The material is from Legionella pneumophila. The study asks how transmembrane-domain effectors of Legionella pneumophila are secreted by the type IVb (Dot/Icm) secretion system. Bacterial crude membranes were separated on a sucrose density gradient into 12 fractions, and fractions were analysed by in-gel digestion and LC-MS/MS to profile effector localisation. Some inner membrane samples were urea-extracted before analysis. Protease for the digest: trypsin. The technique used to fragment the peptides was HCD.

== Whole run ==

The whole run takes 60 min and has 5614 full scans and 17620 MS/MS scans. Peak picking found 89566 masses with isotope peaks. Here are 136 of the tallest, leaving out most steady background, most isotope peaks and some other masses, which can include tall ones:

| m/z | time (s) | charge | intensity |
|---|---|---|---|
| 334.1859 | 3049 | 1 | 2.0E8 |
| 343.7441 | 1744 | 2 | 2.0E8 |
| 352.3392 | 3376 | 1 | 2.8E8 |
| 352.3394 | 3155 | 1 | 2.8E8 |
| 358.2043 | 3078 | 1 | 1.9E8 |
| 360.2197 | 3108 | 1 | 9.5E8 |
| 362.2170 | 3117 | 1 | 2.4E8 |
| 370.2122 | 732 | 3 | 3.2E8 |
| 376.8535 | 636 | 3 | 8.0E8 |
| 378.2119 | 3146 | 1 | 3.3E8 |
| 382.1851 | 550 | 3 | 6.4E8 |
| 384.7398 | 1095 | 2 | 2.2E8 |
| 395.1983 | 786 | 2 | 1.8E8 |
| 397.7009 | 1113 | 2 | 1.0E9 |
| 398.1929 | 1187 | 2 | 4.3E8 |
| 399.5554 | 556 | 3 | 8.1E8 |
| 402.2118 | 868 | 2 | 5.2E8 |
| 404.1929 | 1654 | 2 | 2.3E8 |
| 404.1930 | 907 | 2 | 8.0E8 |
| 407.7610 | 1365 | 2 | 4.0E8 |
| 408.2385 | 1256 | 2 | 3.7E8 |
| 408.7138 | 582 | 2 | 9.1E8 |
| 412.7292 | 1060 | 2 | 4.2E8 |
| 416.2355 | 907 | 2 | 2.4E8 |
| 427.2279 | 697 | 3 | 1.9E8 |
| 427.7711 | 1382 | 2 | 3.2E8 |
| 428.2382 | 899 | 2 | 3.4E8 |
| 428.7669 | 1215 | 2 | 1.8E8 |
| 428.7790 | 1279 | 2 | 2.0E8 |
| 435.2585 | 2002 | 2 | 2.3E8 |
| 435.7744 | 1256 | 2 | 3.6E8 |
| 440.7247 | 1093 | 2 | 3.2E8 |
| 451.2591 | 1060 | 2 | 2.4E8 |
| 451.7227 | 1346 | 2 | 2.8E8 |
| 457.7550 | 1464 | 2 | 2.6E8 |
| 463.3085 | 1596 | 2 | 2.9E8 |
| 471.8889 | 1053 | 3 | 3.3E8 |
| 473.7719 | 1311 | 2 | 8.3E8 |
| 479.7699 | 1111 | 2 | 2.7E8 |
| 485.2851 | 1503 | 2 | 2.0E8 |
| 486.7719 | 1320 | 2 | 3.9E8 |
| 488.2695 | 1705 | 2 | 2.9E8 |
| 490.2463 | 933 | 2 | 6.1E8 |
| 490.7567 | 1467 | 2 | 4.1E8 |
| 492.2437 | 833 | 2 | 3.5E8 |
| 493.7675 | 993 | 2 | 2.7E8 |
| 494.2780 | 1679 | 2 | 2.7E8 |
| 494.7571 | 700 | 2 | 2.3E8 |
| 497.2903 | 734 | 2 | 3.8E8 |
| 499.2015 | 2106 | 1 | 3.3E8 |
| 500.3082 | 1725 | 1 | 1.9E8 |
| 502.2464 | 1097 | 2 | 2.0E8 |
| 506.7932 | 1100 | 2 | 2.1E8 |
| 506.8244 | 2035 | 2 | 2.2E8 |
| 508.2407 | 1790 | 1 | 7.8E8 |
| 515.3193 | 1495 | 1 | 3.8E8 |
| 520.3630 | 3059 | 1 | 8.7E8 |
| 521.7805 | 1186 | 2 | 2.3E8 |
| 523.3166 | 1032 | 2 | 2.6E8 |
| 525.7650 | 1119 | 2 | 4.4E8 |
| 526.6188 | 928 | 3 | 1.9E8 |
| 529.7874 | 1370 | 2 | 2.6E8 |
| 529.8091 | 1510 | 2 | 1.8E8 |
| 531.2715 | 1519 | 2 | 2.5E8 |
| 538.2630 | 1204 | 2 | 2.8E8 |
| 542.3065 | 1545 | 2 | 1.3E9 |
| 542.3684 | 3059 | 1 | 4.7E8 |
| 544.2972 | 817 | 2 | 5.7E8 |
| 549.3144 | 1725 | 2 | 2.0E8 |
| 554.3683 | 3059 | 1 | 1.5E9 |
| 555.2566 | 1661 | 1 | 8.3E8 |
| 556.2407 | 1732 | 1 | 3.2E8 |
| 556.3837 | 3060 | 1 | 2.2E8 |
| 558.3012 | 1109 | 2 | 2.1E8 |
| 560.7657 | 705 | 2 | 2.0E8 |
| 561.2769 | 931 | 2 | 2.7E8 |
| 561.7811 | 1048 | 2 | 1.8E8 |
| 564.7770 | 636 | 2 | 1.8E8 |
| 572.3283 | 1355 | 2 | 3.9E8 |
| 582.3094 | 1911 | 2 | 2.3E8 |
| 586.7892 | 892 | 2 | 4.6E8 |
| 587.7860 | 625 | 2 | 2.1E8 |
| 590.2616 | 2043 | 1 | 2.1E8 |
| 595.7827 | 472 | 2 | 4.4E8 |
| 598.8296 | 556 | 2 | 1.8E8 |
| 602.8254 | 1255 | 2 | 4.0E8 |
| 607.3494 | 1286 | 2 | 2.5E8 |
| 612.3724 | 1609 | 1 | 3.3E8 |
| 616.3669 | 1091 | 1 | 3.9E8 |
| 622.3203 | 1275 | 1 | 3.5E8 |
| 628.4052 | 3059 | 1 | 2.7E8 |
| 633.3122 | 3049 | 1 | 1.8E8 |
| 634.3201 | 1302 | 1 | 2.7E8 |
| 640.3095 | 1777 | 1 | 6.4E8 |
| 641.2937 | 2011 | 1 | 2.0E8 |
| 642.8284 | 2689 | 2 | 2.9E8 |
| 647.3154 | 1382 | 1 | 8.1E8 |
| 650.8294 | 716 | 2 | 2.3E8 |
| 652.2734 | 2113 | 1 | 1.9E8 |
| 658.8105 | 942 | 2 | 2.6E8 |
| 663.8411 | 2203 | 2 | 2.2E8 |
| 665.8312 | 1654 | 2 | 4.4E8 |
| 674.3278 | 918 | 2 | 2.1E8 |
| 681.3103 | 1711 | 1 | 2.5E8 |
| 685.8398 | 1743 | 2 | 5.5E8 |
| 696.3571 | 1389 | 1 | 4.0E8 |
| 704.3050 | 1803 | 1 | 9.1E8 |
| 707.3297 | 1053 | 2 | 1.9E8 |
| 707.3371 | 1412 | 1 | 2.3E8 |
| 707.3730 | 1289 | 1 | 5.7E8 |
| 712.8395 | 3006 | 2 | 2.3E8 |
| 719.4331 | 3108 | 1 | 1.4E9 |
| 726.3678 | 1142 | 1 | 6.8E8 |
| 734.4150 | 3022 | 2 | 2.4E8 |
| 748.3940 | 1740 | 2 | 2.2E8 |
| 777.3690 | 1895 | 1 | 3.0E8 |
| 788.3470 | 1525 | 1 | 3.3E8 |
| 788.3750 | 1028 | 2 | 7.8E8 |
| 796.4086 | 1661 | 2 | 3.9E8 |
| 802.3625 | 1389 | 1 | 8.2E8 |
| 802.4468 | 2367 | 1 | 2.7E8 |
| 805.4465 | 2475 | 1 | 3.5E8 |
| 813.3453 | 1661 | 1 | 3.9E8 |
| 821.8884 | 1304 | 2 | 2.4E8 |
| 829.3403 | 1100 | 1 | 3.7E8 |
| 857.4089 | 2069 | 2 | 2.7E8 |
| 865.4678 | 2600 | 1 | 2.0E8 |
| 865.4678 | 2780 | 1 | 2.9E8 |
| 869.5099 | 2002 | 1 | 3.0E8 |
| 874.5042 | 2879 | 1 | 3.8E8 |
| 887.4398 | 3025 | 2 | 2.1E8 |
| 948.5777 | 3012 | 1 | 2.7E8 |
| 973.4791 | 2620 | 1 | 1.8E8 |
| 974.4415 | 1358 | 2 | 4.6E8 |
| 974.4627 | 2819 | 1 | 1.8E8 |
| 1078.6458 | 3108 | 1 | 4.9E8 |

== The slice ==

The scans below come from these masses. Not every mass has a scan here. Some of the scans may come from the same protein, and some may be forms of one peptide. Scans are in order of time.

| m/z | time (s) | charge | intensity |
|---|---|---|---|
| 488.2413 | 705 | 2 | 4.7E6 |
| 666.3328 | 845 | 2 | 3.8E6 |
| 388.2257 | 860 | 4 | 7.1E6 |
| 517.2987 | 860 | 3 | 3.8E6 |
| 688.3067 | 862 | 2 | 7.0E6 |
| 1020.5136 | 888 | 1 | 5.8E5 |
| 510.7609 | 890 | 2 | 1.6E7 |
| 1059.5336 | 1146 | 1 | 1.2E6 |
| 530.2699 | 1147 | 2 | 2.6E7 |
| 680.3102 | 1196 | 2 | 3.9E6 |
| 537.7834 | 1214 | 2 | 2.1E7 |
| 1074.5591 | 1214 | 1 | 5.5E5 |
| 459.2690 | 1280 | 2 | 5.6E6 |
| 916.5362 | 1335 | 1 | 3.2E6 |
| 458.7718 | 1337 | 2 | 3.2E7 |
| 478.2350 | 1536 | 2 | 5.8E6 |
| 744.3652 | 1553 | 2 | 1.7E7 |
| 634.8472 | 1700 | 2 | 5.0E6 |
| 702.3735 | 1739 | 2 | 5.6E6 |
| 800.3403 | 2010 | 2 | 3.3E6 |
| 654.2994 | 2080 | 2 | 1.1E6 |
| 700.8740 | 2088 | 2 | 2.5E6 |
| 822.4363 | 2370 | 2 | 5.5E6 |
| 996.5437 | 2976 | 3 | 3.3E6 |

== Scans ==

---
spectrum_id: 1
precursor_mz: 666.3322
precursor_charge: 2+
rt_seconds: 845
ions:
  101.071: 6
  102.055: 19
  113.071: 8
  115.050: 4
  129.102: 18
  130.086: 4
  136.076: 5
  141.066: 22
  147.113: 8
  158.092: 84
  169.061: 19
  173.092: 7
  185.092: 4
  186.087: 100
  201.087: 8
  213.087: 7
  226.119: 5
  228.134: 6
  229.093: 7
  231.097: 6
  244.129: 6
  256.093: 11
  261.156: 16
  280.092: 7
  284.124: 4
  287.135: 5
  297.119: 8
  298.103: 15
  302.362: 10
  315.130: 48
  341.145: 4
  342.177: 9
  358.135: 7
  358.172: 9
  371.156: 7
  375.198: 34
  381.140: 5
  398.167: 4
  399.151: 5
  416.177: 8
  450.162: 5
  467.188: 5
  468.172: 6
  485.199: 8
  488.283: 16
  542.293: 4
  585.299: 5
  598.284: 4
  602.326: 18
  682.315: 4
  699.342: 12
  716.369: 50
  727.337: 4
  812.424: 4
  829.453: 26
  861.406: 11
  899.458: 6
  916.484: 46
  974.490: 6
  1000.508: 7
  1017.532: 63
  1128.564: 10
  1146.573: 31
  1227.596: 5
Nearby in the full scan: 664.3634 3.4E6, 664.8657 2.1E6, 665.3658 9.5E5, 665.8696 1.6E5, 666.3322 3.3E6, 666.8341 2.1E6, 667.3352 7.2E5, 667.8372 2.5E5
First choice: NAETSINNLNNK
Conf.: 99%
Also possible: none
Protein: Translocation and assembly module subunit TamA (JBJ86_07910, A0A2S6F6G5)
Matched peaks:
- b_2, 186.087
- a_2, 158.092
- y_9, 1017.532
- y_6, 716.369
- b_3, 315.130
- y_8, 916.484
- y_3, 375.198
- y_10, 1146.573
- y_7, 829.453
- E immonium, 102.055
- b_2-NH3, 169.061
- y_5, 602.326
- y_1-H2O, 129.102
- y_4, 488.283
- y_2, 261.156
- b_3-NH3, 298.103
- y_6-NH3, 699.342
- y_10-H2O, 1128.564
- INN internal, 342.177
- y_3-NH3, 358.172
- y_1, 147.113
- b_4, 416.177
- b_5-H2O, 485.199
- AE internal, 201.087
- b_3-H2O, 297.119
- AE-CO internal, 173.092
- NN internal, 229.093
- ET-H2O internal, 213.087
- y_9-NH3, 1000.508
- ET internal, 231.097
- y_8-NH3, 899.458
- y_2-NH3, 244.129
- IN internal, 228.134
- b_4-NH3, 399.151
- y_5-NH3, 585.299
- a_3, 287.135
- b_4-H2O, 398.167
- y_7-NH3, 812.424
- b_6-H2O, 598.284
- y_1-NH3, 130.086

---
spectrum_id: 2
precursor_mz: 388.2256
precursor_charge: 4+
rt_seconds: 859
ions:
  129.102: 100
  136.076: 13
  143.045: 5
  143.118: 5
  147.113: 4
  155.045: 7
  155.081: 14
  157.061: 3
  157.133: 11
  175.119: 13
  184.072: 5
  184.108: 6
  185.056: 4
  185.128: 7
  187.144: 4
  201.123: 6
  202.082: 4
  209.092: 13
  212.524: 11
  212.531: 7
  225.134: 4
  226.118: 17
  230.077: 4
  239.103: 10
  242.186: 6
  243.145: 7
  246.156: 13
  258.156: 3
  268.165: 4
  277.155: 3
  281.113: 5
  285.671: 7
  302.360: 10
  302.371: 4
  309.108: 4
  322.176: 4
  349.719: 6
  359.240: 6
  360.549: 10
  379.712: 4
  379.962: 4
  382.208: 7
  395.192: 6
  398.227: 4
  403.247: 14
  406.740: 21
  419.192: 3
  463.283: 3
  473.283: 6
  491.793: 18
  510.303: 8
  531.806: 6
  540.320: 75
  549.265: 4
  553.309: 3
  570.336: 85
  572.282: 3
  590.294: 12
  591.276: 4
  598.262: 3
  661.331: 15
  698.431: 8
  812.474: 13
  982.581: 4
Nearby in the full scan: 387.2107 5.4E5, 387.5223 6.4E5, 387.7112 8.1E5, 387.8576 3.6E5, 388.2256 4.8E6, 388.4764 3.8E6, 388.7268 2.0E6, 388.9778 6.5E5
First choice: NDLKPGINKPNIAR
Conf.: 99%
Also possible: none
Protein: Type 4 coupling protein DotL (dotL, Q5ZYC6)
Matched peaks:
- y_5, 570.336
- y_10^2+, 540.320
- y_7^2+, 406.740
- y_9^2+, 491.793
- y_11^3+, 403.247
- PG internal, 155.081
- y_2, 246.156
- y_7, 812.474
- y_1, 175.119
- IA-CO internal, 157.133
- y_10^3+, 360.549
- y_6, 698.431
- PGINK internal, 510.303
- NK internal, 243.145
- IA internal, 185.128
- y_5^2+, 285.671
- PGIN internal, 382.208
- y_10-NH3^2+, 531.806
- y_4, 473.283
- y_3, 359.240
- y_6^2+, 349.719
- LK internal, 242.186
- y_9, 982.581
- a_2, 202.082
- PGI internal, 268.165
- b_2, 230.077
- y_7-NH3^2+, 398.227
- y_5-NH3^2+, 277.155
- y_8^2+, 463.283
- y_5-NH3, 553.309

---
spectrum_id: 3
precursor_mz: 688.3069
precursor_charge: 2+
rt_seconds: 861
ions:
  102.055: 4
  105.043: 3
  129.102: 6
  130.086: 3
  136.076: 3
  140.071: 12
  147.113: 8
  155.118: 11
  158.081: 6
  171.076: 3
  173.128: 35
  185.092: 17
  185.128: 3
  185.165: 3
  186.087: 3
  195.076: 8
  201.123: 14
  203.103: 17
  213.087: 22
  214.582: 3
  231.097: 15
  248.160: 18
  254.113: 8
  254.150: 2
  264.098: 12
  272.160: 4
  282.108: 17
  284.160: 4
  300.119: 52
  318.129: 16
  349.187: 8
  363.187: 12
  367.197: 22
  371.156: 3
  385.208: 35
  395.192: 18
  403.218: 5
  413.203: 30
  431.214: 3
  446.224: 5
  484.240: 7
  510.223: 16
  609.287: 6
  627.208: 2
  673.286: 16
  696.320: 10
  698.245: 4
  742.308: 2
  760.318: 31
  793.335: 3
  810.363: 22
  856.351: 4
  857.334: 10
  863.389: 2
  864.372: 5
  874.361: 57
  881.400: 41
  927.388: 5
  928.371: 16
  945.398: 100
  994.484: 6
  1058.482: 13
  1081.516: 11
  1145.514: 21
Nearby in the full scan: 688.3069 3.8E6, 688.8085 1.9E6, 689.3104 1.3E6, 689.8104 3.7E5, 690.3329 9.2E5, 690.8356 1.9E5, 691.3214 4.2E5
First choice: ETSIANSYM[Oxidation]DTK
Conf.: 99%
Also possible: none
Protein: Type 4 coupling protein DotL (dotL, Q5ZYC6)
Matched peaks:
- y_8, 945.398
- y_7, 874.361
- b_3-H2O, 300.119
- y_8-CH4SO, 881.400
- SI-CO internal, 173.128
- y_6, 760.318
- b_4-H2O, 413.203
- b_2-H2O, 213.087
- y_7-CH4SO, 810.363
- y_10, 1145.514
- y_2, 248.160
- a_2, 203.103
- y_5, 673.286
- b_3, 318.129
- y_4, 510.223
- y_8-NH3, 928.371
- b_2, 231.097
- SI internal, 201.123
- y_9, 1058.482
- y_3, 363.187
- y_10-CH4SO, 1081.516
- y_7-NH3, 857.334
- y_6-CH4SO, 696.320
- y_1, 147.113
- b_5-H2O, 484.240
- y_9-CH4SO, 994.484
- y_1-H2O, 129.102
- y_5-CH4SO, 609.287
- y_4-CH4SO, 446.224
- a_4, 403.218
- y_8-H2O, 927.388
- y_7-H2O, 856.351
- a_1, 102.055
- SIA internal, 272.160
- IA internal, 185.128
- AN internal, 186.087
- b_4, 431.214
- Y immonium, 136.076
- y_1-NH3, 130.086
- y_6-H2O, 742.308
- SIA-H2O internal, 254.150

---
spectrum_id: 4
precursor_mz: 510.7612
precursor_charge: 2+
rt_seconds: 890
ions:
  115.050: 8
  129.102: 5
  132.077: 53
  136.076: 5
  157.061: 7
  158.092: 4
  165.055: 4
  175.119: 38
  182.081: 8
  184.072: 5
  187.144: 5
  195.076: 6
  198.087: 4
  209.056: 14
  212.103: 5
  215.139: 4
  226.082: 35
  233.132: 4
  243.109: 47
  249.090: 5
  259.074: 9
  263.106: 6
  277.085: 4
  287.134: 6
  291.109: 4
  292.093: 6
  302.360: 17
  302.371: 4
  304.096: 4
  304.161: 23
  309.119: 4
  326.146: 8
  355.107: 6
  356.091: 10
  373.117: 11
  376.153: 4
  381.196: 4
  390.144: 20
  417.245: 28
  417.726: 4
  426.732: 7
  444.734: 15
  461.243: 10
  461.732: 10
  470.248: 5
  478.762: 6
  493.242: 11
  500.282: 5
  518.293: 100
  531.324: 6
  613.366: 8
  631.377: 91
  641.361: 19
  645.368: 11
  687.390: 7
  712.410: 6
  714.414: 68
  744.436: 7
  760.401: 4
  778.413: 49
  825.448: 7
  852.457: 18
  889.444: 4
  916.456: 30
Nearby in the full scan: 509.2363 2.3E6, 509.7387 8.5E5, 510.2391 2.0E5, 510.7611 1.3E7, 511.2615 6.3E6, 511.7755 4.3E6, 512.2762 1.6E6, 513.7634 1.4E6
First choice: NQM[Oxidation]ITIER
Conf.: 99%
Also possible: none
Protein: Type 4 coupling protein DotL (dotL, Q5ZYC6)
Matched peaks:
- y_4, 518.293
- y_5, 631.377
- y_6-CH4SO, 714.414
- y_6, 778.413
- b_2, 243.109
- y_1, 175.119
- b_2-NH3, 226.082
- y_3, 417.245
- y_2, 304.161
- b_3, 390.144
- y_7-H2O^2+, 444.734
- b_3-NH3, 373.117
- y_5-H2O, 613.366
- b_3-CH4SO, 326.146
- y_2-NH3, 287.134
- parent-CH4SO^2+, 478.762
- IT-CO internal, 187.144
- y_4-H2O, 500.282
- y_6-H2O, 760.401
- IT internal, 215.139
- y_6-NH3^2+, 381.196
- y_1-NH3, 158.092
- y_7-NH3, 889.444

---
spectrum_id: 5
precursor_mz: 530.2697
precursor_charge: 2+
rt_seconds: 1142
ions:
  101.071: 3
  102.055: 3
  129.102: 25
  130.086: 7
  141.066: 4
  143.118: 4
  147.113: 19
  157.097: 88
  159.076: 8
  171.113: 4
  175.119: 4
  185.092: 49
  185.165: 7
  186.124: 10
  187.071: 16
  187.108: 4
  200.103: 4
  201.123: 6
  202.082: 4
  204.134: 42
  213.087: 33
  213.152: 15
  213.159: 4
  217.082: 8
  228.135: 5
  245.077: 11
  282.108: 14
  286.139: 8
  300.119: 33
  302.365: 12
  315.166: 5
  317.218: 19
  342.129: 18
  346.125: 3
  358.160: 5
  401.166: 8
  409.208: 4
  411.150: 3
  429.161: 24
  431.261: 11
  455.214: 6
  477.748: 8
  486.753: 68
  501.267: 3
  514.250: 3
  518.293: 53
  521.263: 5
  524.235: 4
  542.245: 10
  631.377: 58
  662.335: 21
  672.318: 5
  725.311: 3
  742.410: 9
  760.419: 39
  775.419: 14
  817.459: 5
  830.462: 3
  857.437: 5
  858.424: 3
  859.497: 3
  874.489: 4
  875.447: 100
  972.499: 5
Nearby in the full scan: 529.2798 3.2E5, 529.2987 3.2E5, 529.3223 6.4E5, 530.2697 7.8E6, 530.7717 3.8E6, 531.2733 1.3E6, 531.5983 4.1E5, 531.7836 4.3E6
First choice: SPDELSNLGK
Conf.: 99%
Also possible: none
Protein: Type 4 coupling protein DotL (dotL, Q5ZYC6)
Matched peaks:
- y_8, 875.447
- a_2, 157.097
- y_9^2+, 486.753
- y_6, 631.377
- y_5, 518.293
- b_2, 185.092
- y_2, 204.134
- y_7, 760.419
- b_3, 300.119
- PD internal, 213.087
- y_1-H2O, 129.102
- b_4, 429.161
- y_3, 317.218
- y_1, 147.113
- PDE internal, 342.129
- b_3-H2O, 282.108
- y_4, 431.261
- DE internal, 245.077
- y_2-H2O, 186.124
- b_5, 542.245
- y_7-H2O, 742.410
- DE-CO internal, 217.082
- y_9-H2O^2+, 477.748
- a_4, 401.166
- y_1-NH3, 130.086
- PDEL internal, 455.214
- LS internal, 201.123
- y_8-H2O, 857.437
- parent-H2O^2+, 521.263
- LSN internal, 315.166
- DEL internal, 358.160
- y_9, 972.499
- NL internal, 228.135
- b_5-H2O, 524.235
- y_2-NH3, 187.108
- SN internal, 202.082
- LG-CO internal, 143.118
- LG internal, 171.113
- b_4-H2O, 411.150
- E immonium, 102.055
- b_7-H2O, 725.311
- a_5, 514.250
- y_8-NH3, 858.424
- y_5-NH3, 501.267

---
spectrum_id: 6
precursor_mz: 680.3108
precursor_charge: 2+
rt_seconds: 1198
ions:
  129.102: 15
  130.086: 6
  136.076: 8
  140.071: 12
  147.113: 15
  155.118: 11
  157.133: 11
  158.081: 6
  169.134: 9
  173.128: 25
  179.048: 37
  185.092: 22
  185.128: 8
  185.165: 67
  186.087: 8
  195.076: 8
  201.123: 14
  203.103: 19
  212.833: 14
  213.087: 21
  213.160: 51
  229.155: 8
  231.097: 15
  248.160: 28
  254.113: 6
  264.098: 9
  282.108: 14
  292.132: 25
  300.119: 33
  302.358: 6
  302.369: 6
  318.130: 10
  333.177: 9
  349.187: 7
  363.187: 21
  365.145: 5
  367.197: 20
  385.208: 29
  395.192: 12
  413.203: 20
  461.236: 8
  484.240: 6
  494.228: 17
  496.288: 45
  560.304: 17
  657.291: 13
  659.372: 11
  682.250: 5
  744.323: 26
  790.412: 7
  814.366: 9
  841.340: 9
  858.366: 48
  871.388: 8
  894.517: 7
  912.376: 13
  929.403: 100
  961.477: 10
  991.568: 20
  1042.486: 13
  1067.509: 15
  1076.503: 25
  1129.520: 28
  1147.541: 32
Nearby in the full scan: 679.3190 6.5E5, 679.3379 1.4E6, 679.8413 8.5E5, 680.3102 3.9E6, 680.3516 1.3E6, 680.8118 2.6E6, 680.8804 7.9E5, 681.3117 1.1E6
Compared with scan 3, this peptide measures about 15.99 Da lighter. Recurring here: that scan's b_2, b_3, y_1, y_2 and y_3. Shifted by that mass: scan 3's y_4 to 494.228, y_5 to 657.291, y_6 to 744.323, y_7 to 858.366, y_8 to 929.403.
First choice: ETSIANSYMDTK
Conf.: 99%
Also possible: none
Protein: Type 4 coupling protein DotL (dotL, Q5ZYC6)
Matched peaks:
- y_8, 929.403
- y_7, 858.366
- b_3-H2O, 300.119
- y_10, 1129.520
- y_2, 248.160
- y_6, 744.323
- SI-CO internal, 173.128
- b_2-H2O, 213.087
- y_3, 363.187
- b_4-H2O, 413.203
- a_2, 203.103
- y_4, 494.228
- y_1, 147.113
- b_2, 231.097
- y_1-H2O, 129.102
- SI internal, 201.123
- y_9, 1042.486
- y_8-NH3, 912.376
- y_5, 657.291
- IA-CO internal, 157.133
- b_3, 318.130
- y_7-NH3, 841.340
- Y immonium, 136.076
- AN internal, 186.087
- IA internal, 185.128
- b_5-H2O, 484.240
- y_1-NH3, 130.086
- NSY internal, 365.145

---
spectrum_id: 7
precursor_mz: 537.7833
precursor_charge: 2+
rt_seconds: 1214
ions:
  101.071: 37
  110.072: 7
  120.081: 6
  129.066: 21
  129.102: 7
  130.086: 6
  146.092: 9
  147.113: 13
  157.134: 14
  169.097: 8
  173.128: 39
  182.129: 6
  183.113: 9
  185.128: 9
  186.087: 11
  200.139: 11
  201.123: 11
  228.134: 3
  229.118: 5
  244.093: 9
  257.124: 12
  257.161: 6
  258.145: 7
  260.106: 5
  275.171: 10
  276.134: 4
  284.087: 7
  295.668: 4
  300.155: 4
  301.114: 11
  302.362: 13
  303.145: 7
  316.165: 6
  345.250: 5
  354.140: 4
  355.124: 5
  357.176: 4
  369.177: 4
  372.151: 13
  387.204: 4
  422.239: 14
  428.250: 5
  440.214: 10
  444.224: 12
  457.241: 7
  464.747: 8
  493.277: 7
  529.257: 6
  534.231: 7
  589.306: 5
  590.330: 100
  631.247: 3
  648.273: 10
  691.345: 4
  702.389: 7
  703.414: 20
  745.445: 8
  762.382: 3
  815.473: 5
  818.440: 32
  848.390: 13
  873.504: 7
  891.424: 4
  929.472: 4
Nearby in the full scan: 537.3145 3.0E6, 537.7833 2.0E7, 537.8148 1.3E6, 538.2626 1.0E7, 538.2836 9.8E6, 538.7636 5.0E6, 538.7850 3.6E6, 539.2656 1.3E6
First choice: AGQDLPAFQK
Conf.: 99%
Also possible: none
Protein: Type 4 coupling protein DotL (dotL, Q5ZYC6)
Matched peaks:
- y_5, 590.330
- a_2, 101.071
- y_7, 818.440
- b_2, 129.066
- y_6, 703.414
- y_3, 422.239
- b_4, 372.151
- y_1, 147.113
- PAFQ internal, 444.224
- b_3, 257.124
- GQD internal, 301.114
- GQ internal, 186.087
- DL-CO internal, 201.123
- y_2, 275.171
- QD internal, 244.093
- y_8-H2O^2+, 464.747
- PA internal, 169.097
- y_2-NH3, 258.145
- y_4, 493.277
- y_1-H2O, 129.102
- y_2-H2O, 257.161
- y_1-NH3, 130.086
- PAF internal, 316.165
- F immonium, 120.081
- b_4-NH3, 355.124
- DL internal, 229.118
- b_4-H2O, 354.140
- QDL internal, 357.176
- FQ internal, 276.134
- y_5^2+, 295.668
- y_8-NH3, 929.472

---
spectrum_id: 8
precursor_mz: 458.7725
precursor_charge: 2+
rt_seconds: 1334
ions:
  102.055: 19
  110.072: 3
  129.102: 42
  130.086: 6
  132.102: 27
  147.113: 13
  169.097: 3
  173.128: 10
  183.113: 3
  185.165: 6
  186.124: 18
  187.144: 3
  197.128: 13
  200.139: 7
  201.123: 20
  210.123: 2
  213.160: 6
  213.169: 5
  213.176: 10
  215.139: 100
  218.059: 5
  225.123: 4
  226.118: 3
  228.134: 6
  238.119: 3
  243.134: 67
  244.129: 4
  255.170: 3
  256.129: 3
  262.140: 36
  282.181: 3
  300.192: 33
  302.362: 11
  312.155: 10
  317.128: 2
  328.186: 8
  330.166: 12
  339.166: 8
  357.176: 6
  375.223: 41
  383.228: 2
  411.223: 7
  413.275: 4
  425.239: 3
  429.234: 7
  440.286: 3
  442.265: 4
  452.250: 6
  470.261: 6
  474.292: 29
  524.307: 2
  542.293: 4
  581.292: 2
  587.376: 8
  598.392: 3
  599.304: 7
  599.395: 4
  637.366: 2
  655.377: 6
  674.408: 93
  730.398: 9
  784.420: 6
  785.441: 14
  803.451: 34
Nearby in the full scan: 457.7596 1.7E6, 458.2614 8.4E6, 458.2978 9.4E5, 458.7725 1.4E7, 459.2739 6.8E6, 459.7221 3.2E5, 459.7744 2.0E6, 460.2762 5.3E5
First choice: LESIVIDK
Conf.: 99%
Also possible: none
Protein: Type 4 coupling protein DotL (dotL, Q5ZYC6)
Matched peaks:
- a_2, 215.139
- y_6, 674.408
- b_2, 243.134
- y_1-H2O, 129.102
- y_3, 375.223
- y_2, 262.140
- y_7, 803.451
- SIV internal, 300.192
- y_4, 474.292
- SI internal, 201.123
- E immonium, 102.055
- y_7-H2O, 785.441
- y_1, 147.113
- b_3, 330.166
- SI-CO internal, 173.128
- b_3-H2O, 312.155
- VID internal, 328.186
- y_5, 587.376
- ESIV internal, 429.234
- IV internal, 213.160
- y_1-NH3, 130.086
- IV-CO internal, 185.165
- SIVI internal, 413.275
- y_2-H2O, 244.129
- b_2-H2O, 225.123
- SIV-H2O internal, 282.181
- b_4-H2O, 425.239
- SI-H2O internal, 183.113
- b_5-H2O, 524.307

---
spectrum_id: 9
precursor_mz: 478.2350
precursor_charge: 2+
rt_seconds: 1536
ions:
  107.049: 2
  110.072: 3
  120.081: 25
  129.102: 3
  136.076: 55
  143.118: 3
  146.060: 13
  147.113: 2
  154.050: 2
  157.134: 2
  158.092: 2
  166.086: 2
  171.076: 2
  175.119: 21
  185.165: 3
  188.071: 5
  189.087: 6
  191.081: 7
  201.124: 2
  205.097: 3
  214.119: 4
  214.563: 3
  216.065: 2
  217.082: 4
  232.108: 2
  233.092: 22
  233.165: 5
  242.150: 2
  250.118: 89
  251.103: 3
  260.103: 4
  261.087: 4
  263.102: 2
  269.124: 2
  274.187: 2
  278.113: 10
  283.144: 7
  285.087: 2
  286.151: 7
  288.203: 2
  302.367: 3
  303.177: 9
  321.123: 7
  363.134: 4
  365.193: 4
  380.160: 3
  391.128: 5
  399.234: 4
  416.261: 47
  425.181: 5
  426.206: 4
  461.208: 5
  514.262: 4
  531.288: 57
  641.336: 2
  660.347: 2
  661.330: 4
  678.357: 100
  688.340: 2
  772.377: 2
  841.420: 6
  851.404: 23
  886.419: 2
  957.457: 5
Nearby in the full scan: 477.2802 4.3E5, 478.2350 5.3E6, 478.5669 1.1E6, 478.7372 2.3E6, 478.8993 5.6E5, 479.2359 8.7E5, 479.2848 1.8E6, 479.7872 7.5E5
First choice: NYFDLQR
Conf.: 99%
Also possible: none
Protein: Type 4 coupling protein DotL (dotL, Q5ZYC6)
Matched peaks:
- y_5, 678.357
- a_2, 250.118
- y_4, 531.288
- Y immonium, 136.076
- y_3, 416.261
- F immonium, 120.081
- y_1, 175.119
- b_2, 278.113
- y_2, 303.177
- y_2-NH3, 286.151
- y_6, 841.420
- b_3, 425.181
- b_2-NH3, 261.087
- y_5-NH3, 661.330
- b_2-H2O, 260.103
- y_4-NH3, 514.262
- y_3-NH3, 399.234
- y_5-H2O, 660.347
- y_1-NH3, 158.092
- FD internal, 263.102
- LQ internal, 242.150

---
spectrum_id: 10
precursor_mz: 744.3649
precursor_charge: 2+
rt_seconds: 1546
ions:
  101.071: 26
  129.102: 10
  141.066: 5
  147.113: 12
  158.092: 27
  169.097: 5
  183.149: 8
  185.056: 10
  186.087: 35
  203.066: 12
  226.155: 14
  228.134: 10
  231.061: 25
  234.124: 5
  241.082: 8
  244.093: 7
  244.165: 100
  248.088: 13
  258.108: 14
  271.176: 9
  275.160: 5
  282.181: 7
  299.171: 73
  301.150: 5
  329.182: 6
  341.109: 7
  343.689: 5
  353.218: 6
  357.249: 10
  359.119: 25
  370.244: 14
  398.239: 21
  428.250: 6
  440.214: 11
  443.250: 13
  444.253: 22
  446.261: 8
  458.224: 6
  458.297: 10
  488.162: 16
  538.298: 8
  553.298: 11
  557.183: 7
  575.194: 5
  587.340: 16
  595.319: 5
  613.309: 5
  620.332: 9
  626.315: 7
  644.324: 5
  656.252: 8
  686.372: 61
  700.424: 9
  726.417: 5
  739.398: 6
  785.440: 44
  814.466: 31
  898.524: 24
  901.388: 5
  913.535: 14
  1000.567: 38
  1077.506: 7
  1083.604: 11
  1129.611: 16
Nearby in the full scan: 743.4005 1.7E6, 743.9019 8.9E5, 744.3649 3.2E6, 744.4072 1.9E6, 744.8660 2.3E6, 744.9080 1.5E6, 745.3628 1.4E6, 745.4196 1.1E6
First choice: DDQESVNIETIPK
Conf.: 99%
Also possible: none
Protein: Type 4 coupling protein DotL (dotL, Q5ZYC6)
Matched peaks:
- y_2, 244.165
- y_9, 1000.567
- y_7, 814.466
- Q immonium, 101.071
- b_2, 231.061
- b_3, 359.119
- y_10, 1129.611
- b_4, 488.162
- y_5, 587.340
- y_8, 913.535
- y_2-H2O, 226.155
- a_2, 203.066
- y_1, 147.113
- y_3, 357.249
- y_1-H2O, 129.102
- y_4, 458.297
- y_6, 700.424
- y_11-H2O^2+, 620.332
- b_6-H2O, 656.252
- b_5-H2O, 557.183
- b_3-H2O, 341.109
- NIET internal, 458.224
- b_8, 901.388
- SVN internal, 301.150
- b_5, 575.194

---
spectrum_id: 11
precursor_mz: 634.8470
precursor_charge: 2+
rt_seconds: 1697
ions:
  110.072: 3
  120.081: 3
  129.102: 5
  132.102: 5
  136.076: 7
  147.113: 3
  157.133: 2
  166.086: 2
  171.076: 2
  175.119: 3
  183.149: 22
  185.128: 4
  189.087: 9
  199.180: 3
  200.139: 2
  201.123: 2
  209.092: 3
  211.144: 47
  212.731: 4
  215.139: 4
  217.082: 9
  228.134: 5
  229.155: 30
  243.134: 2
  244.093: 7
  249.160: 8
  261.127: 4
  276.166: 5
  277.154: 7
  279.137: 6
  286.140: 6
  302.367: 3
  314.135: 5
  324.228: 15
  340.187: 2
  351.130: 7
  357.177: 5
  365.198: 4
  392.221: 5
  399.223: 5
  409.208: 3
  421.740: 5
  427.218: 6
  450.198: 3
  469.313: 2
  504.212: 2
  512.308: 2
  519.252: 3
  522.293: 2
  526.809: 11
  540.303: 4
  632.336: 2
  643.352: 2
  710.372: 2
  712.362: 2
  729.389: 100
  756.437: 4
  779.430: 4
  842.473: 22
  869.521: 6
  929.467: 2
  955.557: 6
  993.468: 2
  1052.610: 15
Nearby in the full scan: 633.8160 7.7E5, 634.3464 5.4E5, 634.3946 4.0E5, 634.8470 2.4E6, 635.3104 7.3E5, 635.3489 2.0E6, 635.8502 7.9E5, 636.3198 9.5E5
First choice: SEPLLPINETR
Conf.: 99%
Also possible: none
Protein: Type 4 coupling protein DotL (dotL, Q5ZYC6)
Matched peaks:
- y_6, 729.389
- PL internal, 211.144
- y_7, 842.473
- PL-CO internal, 183.149
- PLL internal, 324.228
- y_9, 1052.610
- y_9^2+, 526.809
- a_2, 189.087
- b_2, 217.082
- NE internal, 244.093
- a_3, 286.140
- y_8, 955.557
- b_4, 427.218
- b_3, 314.135
- INE internal, 357.177
- IN internal, 228.134
- y_7^2+, 421.740
- y_2, 276.166
- a_4, 399.223
- y_6^2+, 365.198
- b_5, 540.303
- y_1, 175.119
- b_4-H2O, 409.208
- y_4, 519.252
- EPL internal, 340.187
- a_5, 512.308
- y_6-NH3, 712.362
- b_5-H2O, 522.293
- y_5, 632.336
- IN-CO internal, 200.139

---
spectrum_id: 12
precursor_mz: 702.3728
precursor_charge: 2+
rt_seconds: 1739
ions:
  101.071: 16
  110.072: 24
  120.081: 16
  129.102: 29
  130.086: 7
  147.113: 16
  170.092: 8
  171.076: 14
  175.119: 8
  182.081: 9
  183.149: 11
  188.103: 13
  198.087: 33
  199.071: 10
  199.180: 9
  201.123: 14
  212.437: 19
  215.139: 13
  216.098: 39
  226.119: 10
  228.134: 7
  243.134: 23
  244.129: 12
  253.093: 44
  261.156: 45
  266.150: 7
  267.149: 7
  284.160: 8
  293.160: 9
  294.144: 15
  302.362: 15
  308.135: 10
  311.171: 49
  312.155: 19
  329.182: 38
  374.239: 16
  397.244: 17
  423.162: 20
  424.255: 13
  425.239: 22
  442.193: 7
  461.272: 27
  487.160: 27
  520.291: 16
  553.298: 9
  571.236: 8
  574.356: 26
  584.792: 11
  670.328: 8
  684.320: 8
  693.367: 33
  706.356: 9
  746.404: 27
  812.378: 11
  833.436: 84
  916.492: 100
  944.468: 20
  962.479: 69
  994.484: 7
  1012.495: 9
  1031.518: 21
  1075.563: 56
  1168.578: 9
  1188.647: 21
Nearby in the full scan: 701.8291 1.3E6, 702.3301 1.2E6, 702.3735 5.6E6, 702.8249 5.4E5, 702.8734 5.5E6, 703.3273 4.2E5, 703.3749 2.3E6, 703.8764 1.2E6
First choice: QSILESGDLSINK
Conf.: 99%
Also possible: none
Protein: Type 4 coupling protein DotL (dotL, Q5ZYC6)
Matched peaks:
- y_8, 833.436
- y_9, 962.479
- y_10, 1075.563
- b_3-H2O, 311.171
- y_2, 261.156
- b_2, 216.098
- b_3, 329.182
- parent-H2O^2+, 693.367
- b_2-H2O, 198.087
- y_1-H2O, 129.102
- y_7, 746.404
- y_4, 461.272
- y_5, 574.356
- LE internal, 243.134
- b_4-NH3, 425.239
- y_11, 1188.647
- y_9-H2O, 944.468
- b_3-NH3, 312.155
- y_3, 374.239
- y_1, 147.113
- a_1, 101.071
- SI internal, 201.123
- a_2, 188.103
- b_4-H2O, 424.255
- LE-CO internal, 215.139
- y_2-NH3, 244.129
- b_8-H2O, 812.378
- b_2-NH3, 199.071
- b_5-H2O, 553.298
- b_10-H2O, 1012.495
- y_1-NH3, 130.086
- IN internal, 228.134

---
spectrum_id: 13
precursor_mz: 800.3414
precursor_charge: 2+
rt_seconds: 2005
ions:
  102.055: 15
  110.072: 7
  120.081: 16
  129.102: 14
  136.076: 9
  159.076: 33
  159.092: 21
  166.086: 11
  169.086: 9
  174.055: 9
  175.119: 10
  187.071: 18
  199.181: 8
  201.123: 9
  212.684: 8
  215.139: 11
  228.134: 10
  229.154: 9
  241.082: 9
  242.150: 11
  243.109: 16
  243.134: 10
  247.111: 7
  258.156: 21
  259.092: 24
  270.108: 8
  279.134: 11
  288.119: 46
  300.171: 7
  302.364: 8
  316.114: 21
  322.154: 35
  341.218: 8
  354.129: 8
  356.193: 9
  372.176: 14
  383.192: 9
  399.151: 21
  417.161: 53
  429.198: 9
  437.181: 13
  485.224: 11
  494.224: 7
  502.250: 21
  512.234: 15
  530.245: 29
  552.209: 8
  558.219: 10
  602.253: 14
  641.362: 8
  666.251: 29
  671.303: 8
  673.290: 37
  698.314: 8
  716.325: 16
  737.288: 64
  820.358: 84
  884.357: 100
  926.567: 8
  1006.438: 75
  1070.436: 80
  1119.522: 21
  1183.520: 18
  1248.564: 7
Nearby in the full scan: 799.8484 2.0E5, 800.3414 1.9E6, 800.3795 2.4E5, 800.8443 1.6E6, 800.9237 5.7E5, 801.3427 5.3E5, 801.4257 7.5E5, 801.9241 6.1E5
First choice: TGEELWFANDDM[Oxidation]R
Conf.: 99%
Also possible: none
Protein: Type 4 coupling protein DotL (dotL, Q5ZYC6)
Matched peaks:
- y_7, 884.357
- y_7-CH4SO, 820.358
- y_8, 1070.436
- y_8-CH4SO, 1006.438
- y_6, 737.288
- b_4, 417.161
- b_3, 288.119
- y_6-CH4SO, 673.290
- y_2, 322.154
- b_2, 159.076
- y_5, 666.251
- b_5, 530.245
- EE internal, 259.092
- b_4-H2O, 399.151
- GEE internal, 316.114
- W immonium, 159.092
- y_2-CH4SO, 258.156
- a_5, 502.250
- y_9-CH4SO, 1119.522
- y_9, 1183.520
- GE internal, 187.071
- b_6, 716.325
- F immonium, 120.081
- E immonium, 102.055
- b_5-H2O, 512.234
- y_5-CH4SO, 602.253
- EEL internal, 372.176
- y_3, 437.181
- EL-CO internal, 215.139
- EL internal, 243.134
- y_1, 175.119
- GEEL internal, 429.198
- EE-H2O internal, 241.082
- b_3-H2O, 270.108
- b_6-H2O, 698.314
- y_4, 552.209
- y_10-CH4SO, 1248.564
- LW internal, 300.171

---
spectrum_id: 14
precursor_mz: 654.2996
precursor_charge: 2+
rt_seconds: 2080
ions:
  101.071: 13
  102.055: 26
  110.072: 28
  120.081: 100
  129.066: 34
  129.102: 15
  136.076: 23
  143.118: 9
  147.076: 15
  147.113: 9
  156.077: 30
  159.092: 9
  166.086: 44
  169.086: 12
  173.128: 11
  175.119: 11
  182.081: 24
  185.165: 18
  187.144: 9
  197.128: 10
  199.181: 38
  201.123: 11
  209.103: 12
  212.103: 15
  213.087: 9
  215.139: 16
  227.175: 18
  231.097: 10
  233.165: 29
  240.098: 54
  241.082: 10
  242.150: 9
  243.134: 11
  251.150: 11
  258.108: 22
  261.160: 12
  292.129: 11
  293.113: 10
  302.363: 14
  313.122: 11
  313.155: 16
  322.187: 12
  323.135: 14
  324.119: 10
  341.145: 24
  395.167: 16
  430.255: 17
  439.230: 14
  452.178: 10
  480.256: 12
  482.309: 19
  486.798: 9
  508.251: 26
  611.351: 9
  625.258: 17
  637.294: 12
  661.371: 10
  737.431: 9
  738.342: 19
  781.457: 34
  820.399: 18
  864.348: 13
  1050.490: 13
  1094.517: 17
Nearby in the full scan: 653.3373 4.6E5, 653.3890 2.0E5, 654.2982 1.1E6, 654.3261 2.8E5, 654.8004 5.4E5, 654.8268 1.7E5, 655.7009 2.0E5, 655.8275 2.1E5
First choice: EQTEGEAHIFF
Conf.: 80%
Also possible: none
Protein: Type 4 coupling protein DotL (dotL, Q5ZYC6), if the peptide is right
Matched peaks:
- F immonium, 120.081
- b_2-H2O, 240.098
- y_1, 166.086
- H immonium, 110.072
- a_1, 102.055
- b_3-H2O, 341.145
- b_2, 258.108
- y_7, 820.399
- GEAH internal, 395.167
- y_2, 313.155
- b_8-H2O, 864.348
- Q immonium, 101.071
- y_9, 1050.490
- AHI internal, 322.187
- b_2-NH3, 241.082

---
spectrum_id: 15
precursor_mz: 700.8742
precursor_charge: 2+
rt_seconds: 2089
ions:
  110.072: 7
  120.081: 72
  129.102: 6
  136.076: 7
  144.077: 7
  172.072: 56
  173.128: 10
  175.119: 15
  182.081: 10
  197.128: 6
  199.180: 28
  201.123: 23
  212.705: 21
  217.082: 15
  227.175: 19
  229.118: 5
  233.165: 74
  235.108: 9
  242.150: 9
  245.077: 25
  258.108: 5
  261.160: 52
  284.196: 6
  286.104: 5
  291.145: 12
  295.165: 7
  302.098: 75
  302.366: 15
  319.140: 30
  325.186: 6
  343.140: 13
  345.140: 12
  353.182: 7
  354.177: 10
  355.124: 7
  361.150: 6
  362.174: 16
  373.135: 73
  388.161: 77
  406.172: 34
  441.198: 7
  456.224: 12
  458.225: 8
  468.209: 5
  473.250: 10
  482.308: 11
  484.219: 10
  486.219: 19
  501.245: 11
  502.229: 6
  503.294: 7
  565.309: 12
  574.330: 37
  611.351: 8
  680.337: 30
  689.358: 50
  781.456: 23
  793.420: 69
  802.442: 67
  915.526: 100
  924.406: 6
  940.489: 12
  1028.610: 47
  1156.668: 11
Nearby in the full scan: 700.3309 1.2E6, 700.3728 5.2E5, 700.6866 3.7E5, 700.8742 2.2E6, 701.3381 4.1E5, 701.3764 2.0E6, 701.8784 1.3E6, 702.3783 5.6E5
First choice: DEGAILLDANTIR
Conf.: 99%
Also possible: none
Protein: Type 4 coupling protein DotL (dotL, Q5ZYC6)
Matched peaks:
- y_8, 915.526
- b_3, 302.098
- b_4, 373.135
- y_7, 802.442
- y_6, 689.358
- y_9, 1028.610
- y_5, 574.330
- b_2, 245.077
- b_5, 486.219
- y_1, 175.119
- a_2, 217.082
- a_4, 345.140
- y_11, 1156.668
- GAI internal, 242.150
- a_5, 458.225
- y_4, 503.294
- b_4-H2O, 355.124
- b_5-H2O, 468.209
- EGA internal, 258.108

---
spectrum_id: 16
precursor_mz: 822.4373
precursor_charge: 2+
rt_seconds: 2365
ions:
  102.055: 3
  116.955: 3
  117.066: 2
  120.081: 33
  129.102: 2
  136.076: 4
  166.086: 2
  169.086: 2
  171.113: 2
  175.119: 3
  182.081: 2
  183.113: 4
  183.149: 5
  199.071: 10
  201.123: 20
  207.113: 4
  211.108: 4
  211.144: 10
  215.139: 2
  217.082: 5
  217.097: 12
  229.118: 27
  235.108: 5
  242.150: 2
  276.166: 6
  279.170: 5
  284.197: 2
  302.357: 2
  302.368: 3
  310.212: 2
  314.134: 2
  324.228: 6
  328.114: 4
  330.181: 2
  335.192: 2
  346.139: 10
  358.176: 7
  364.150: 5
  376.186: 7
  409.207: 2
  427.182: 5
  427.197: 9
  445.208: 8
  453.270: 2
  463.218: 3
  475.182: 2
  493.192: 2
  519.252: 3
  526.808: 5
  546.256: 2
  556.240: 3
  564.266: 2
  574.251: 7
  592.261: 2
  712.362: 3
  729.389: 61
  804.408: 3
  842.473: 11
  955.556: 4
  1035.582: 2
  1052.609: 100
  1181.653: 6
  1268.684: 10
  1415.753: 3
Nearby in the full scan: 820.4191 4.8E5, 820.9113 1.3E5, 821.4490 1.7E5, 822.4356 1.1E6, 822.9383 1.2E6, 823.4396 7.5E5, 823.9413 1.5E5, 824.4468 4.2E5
Compared with scan 11, the neutral mass is about 375.18 Da heavier. The peaks in common include that scan's y_1, y_2, y_4, y_6, y_7, y_8, y_9 and y_9^2+. Moved by the same mass: that scan's b_2 to 592.261 (b_5 here).
First choice: EVFSEPLLPINETR
Conf.: 99%
Also possible: none
Protein: Type 4 coupling protein DotL (dotL, Q5ZYC6)
Matched peaks:
- y_9, 1052.609
- y_6, 729.389
- F immonium, 120.081
- b_2, 229.118
- a_2, 201.123
- FS-H2O internal, 217.097
- y_7, 842.473
- FSE-H2O internal, 346.139
- SE-H2O internal, 199.071
- PL internal, 211.144
- y_11, 1268.684
- b_4-H2O, 445.208
- b_3, 376.186
- b_3-H2O, 358.176
- b_5-H2O, 574.251
- y_10, 1181.653
- y_2, 276.166
- PLL internal, 324.228
- y_9^2+, 526.808
- FS internal, 235.108
- SE internal, 217.082
- FSE internal, 364.150
- PL-CO internal, 183.149
- b_2-H2O, 211.108
- y_8, 955.556
- FS-CO internal, 207.113
- y_12, 1415.753
- a_1, 102.055
- y_6-NH3, 712.362
- y_1, 175.119
- b_4, 463.218
- y_4, 519.252
- y_9-NH3, 1035.582
- EPLL internal, 453.270
- b_5, 592.261
- SEP internal, 314.134
- a_5, 564.266

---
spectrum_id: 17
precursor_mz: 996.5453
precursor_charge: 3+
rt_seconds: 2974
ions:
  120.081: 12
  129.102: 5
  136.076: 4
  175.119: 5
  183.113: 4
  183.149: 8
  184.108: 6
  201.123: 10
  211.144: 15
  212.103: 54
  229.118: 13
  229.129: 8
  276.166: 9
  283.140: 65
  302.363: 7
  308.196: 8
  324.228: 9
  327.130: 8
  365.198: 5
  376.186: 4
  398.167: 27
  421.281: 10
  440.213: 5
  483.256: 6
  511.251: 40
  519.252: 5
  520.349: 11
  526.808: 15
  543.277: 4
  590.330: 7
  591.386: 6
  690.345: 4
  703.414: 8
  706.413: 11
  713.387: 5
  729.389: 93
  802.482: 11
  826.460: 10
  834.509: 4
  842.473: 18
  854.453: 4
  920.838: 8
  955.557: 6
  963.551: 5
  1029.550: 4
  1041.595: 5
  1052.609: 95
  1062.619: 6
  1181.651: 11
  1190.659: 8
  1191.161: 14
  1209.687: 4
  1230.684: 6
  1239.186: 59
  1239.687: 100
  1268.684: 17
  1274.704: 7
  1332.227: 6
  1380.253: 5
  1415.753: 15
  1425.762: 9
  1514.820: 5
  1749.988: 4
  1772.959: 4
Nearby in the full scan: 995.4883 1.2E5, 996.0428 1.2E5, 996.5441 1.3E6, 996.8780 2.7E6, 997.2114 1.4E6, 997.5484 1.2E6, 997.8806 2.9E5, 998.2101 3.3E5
Relative to scan 16, the neutral mass is about 1343.75 Da heavier. Recurring here: that scan's y_6, y_7, y_8, y_9, y_9^2+, y_10, y_11 and y_12.
First choice: IDPNAPPILVADKEVFSEPLLPINETR
Conf.: 99%
Also possible: none
Protein: Type 4 coupling protein DotL (dotL, Q5ZYC6)
Matched peaks:
- y_22^2+ iso1, 1239.687
- y_9, 1052.609
- y_6, 729.389
- PNA internal, 283.140
- y_22^2+, 1239.186
- PN internal, 212.103
- b_5, 511.251
- DPNA internal, 398.167
- y_7, 842.473
- y_11, 1268.684
- y_9^2+, 526.808
- PI internal, 211.144
- y_12, 1415.753
- y_21^2+ iso1, 1191.161
- b_2, 229.118
- F immonium, 120.081
- PPILV internal, 520.349
- y_10, 1181.651
- a_2, 201.123
- PPIL internal, 421.281
- PIL internal, 324.228
- y_2, 276.166
- DPN internal, 327.130
- PPI internal, 308.196
- y_21^2+, 1190.659
- PI-CO internal, 183.149
- y_23^2+, 1274.704
- PNAPPI internal, 590.330
- PPILVA internal, 591.386
- y_8, 955.557
- a_5, 483.256
- PN-CO internal, 184.108
- y_1, 175.119
- y_4, 519.252
- y_13, 1514.820
- y_25^2+, 1380.253
- b_4, 440.213
- y_6^2+, 365.198
- EVF internal, 376.186

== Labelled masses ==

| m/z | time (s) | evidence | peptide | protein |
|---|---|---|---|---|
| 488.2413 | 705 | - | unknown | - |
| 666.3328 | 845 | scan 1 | NAETSINNLNNK | Translocation and assembly module subunit TamA (A0A2S6F6G5) |
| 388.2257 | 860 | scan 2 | NDLKPGINKPNIAR | dotL |
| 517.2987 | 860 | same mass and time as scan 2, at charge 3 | NDLKPGINKPNIAR | dotL |
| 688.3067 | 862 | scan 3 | ETSIANSYM[Oxidation]DTK | dotL |
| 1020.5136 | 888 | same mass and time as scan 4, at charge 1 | NQM[Oxidation]ITIER | dotL |
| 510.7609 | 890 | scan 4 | NQM[Oxidation]ITIER | dotL |
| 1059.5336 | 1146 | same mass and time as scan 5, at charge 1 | SPDELSNLGK | dotL |
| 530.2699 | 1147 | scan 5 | SPDELSNLGK | dotL |
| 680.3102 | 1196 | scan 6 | ETSIANSYMDTK | dotL |
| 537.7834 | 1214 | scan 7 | AGQDLPAFQK | dotL |
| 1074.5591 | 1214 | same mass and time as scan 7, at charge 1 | AGQDLPAFQK | dotL |
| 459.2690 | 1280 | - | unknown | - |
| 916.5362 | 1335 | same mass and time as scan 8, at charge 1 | LESIVIDK | dotL |
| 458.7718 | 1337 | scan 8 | LESIVIDK | dotL |
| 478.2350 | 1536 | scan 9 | NYFDLQR | dotL |
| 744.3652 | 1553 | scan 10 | DDQESVNIETIPK | dotL |
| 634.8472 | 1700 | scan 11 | SEPLLPINETR | dotL |
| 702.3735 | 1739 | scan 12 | QSILESGDLSINK | dotL |
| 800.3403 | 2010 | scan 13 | TGEELWFANDDM[Oxidation]R | dotL |
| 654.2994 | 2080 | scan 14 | EQTEGEAHIFF (uncertain) | dotL, if the peptide is right |
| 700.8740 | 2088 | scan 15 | DEGAILLDANTIR | dotL |
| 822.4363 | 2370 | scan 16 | EVFSEPLLPINETR | dotL |
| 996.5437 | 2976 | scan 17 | IDPNAPPILVADKEVFSEPLLPINETR | dotL |

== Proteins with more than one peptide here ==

- Scans 2, 3, 4, 5, 6, 7, 8, 9, 10, 11, 12, 13, 15, 16 and 17: 14 peptides of Type 4 coupling protein DotL (dotL, Q5ZYC6). These scans cover residues 90-103, 114-126, 260-287, 292-304, 387-396, 465-474, 524-535, 609-621 and 683-717 of its 783 residues. Scan 14 may belong here too.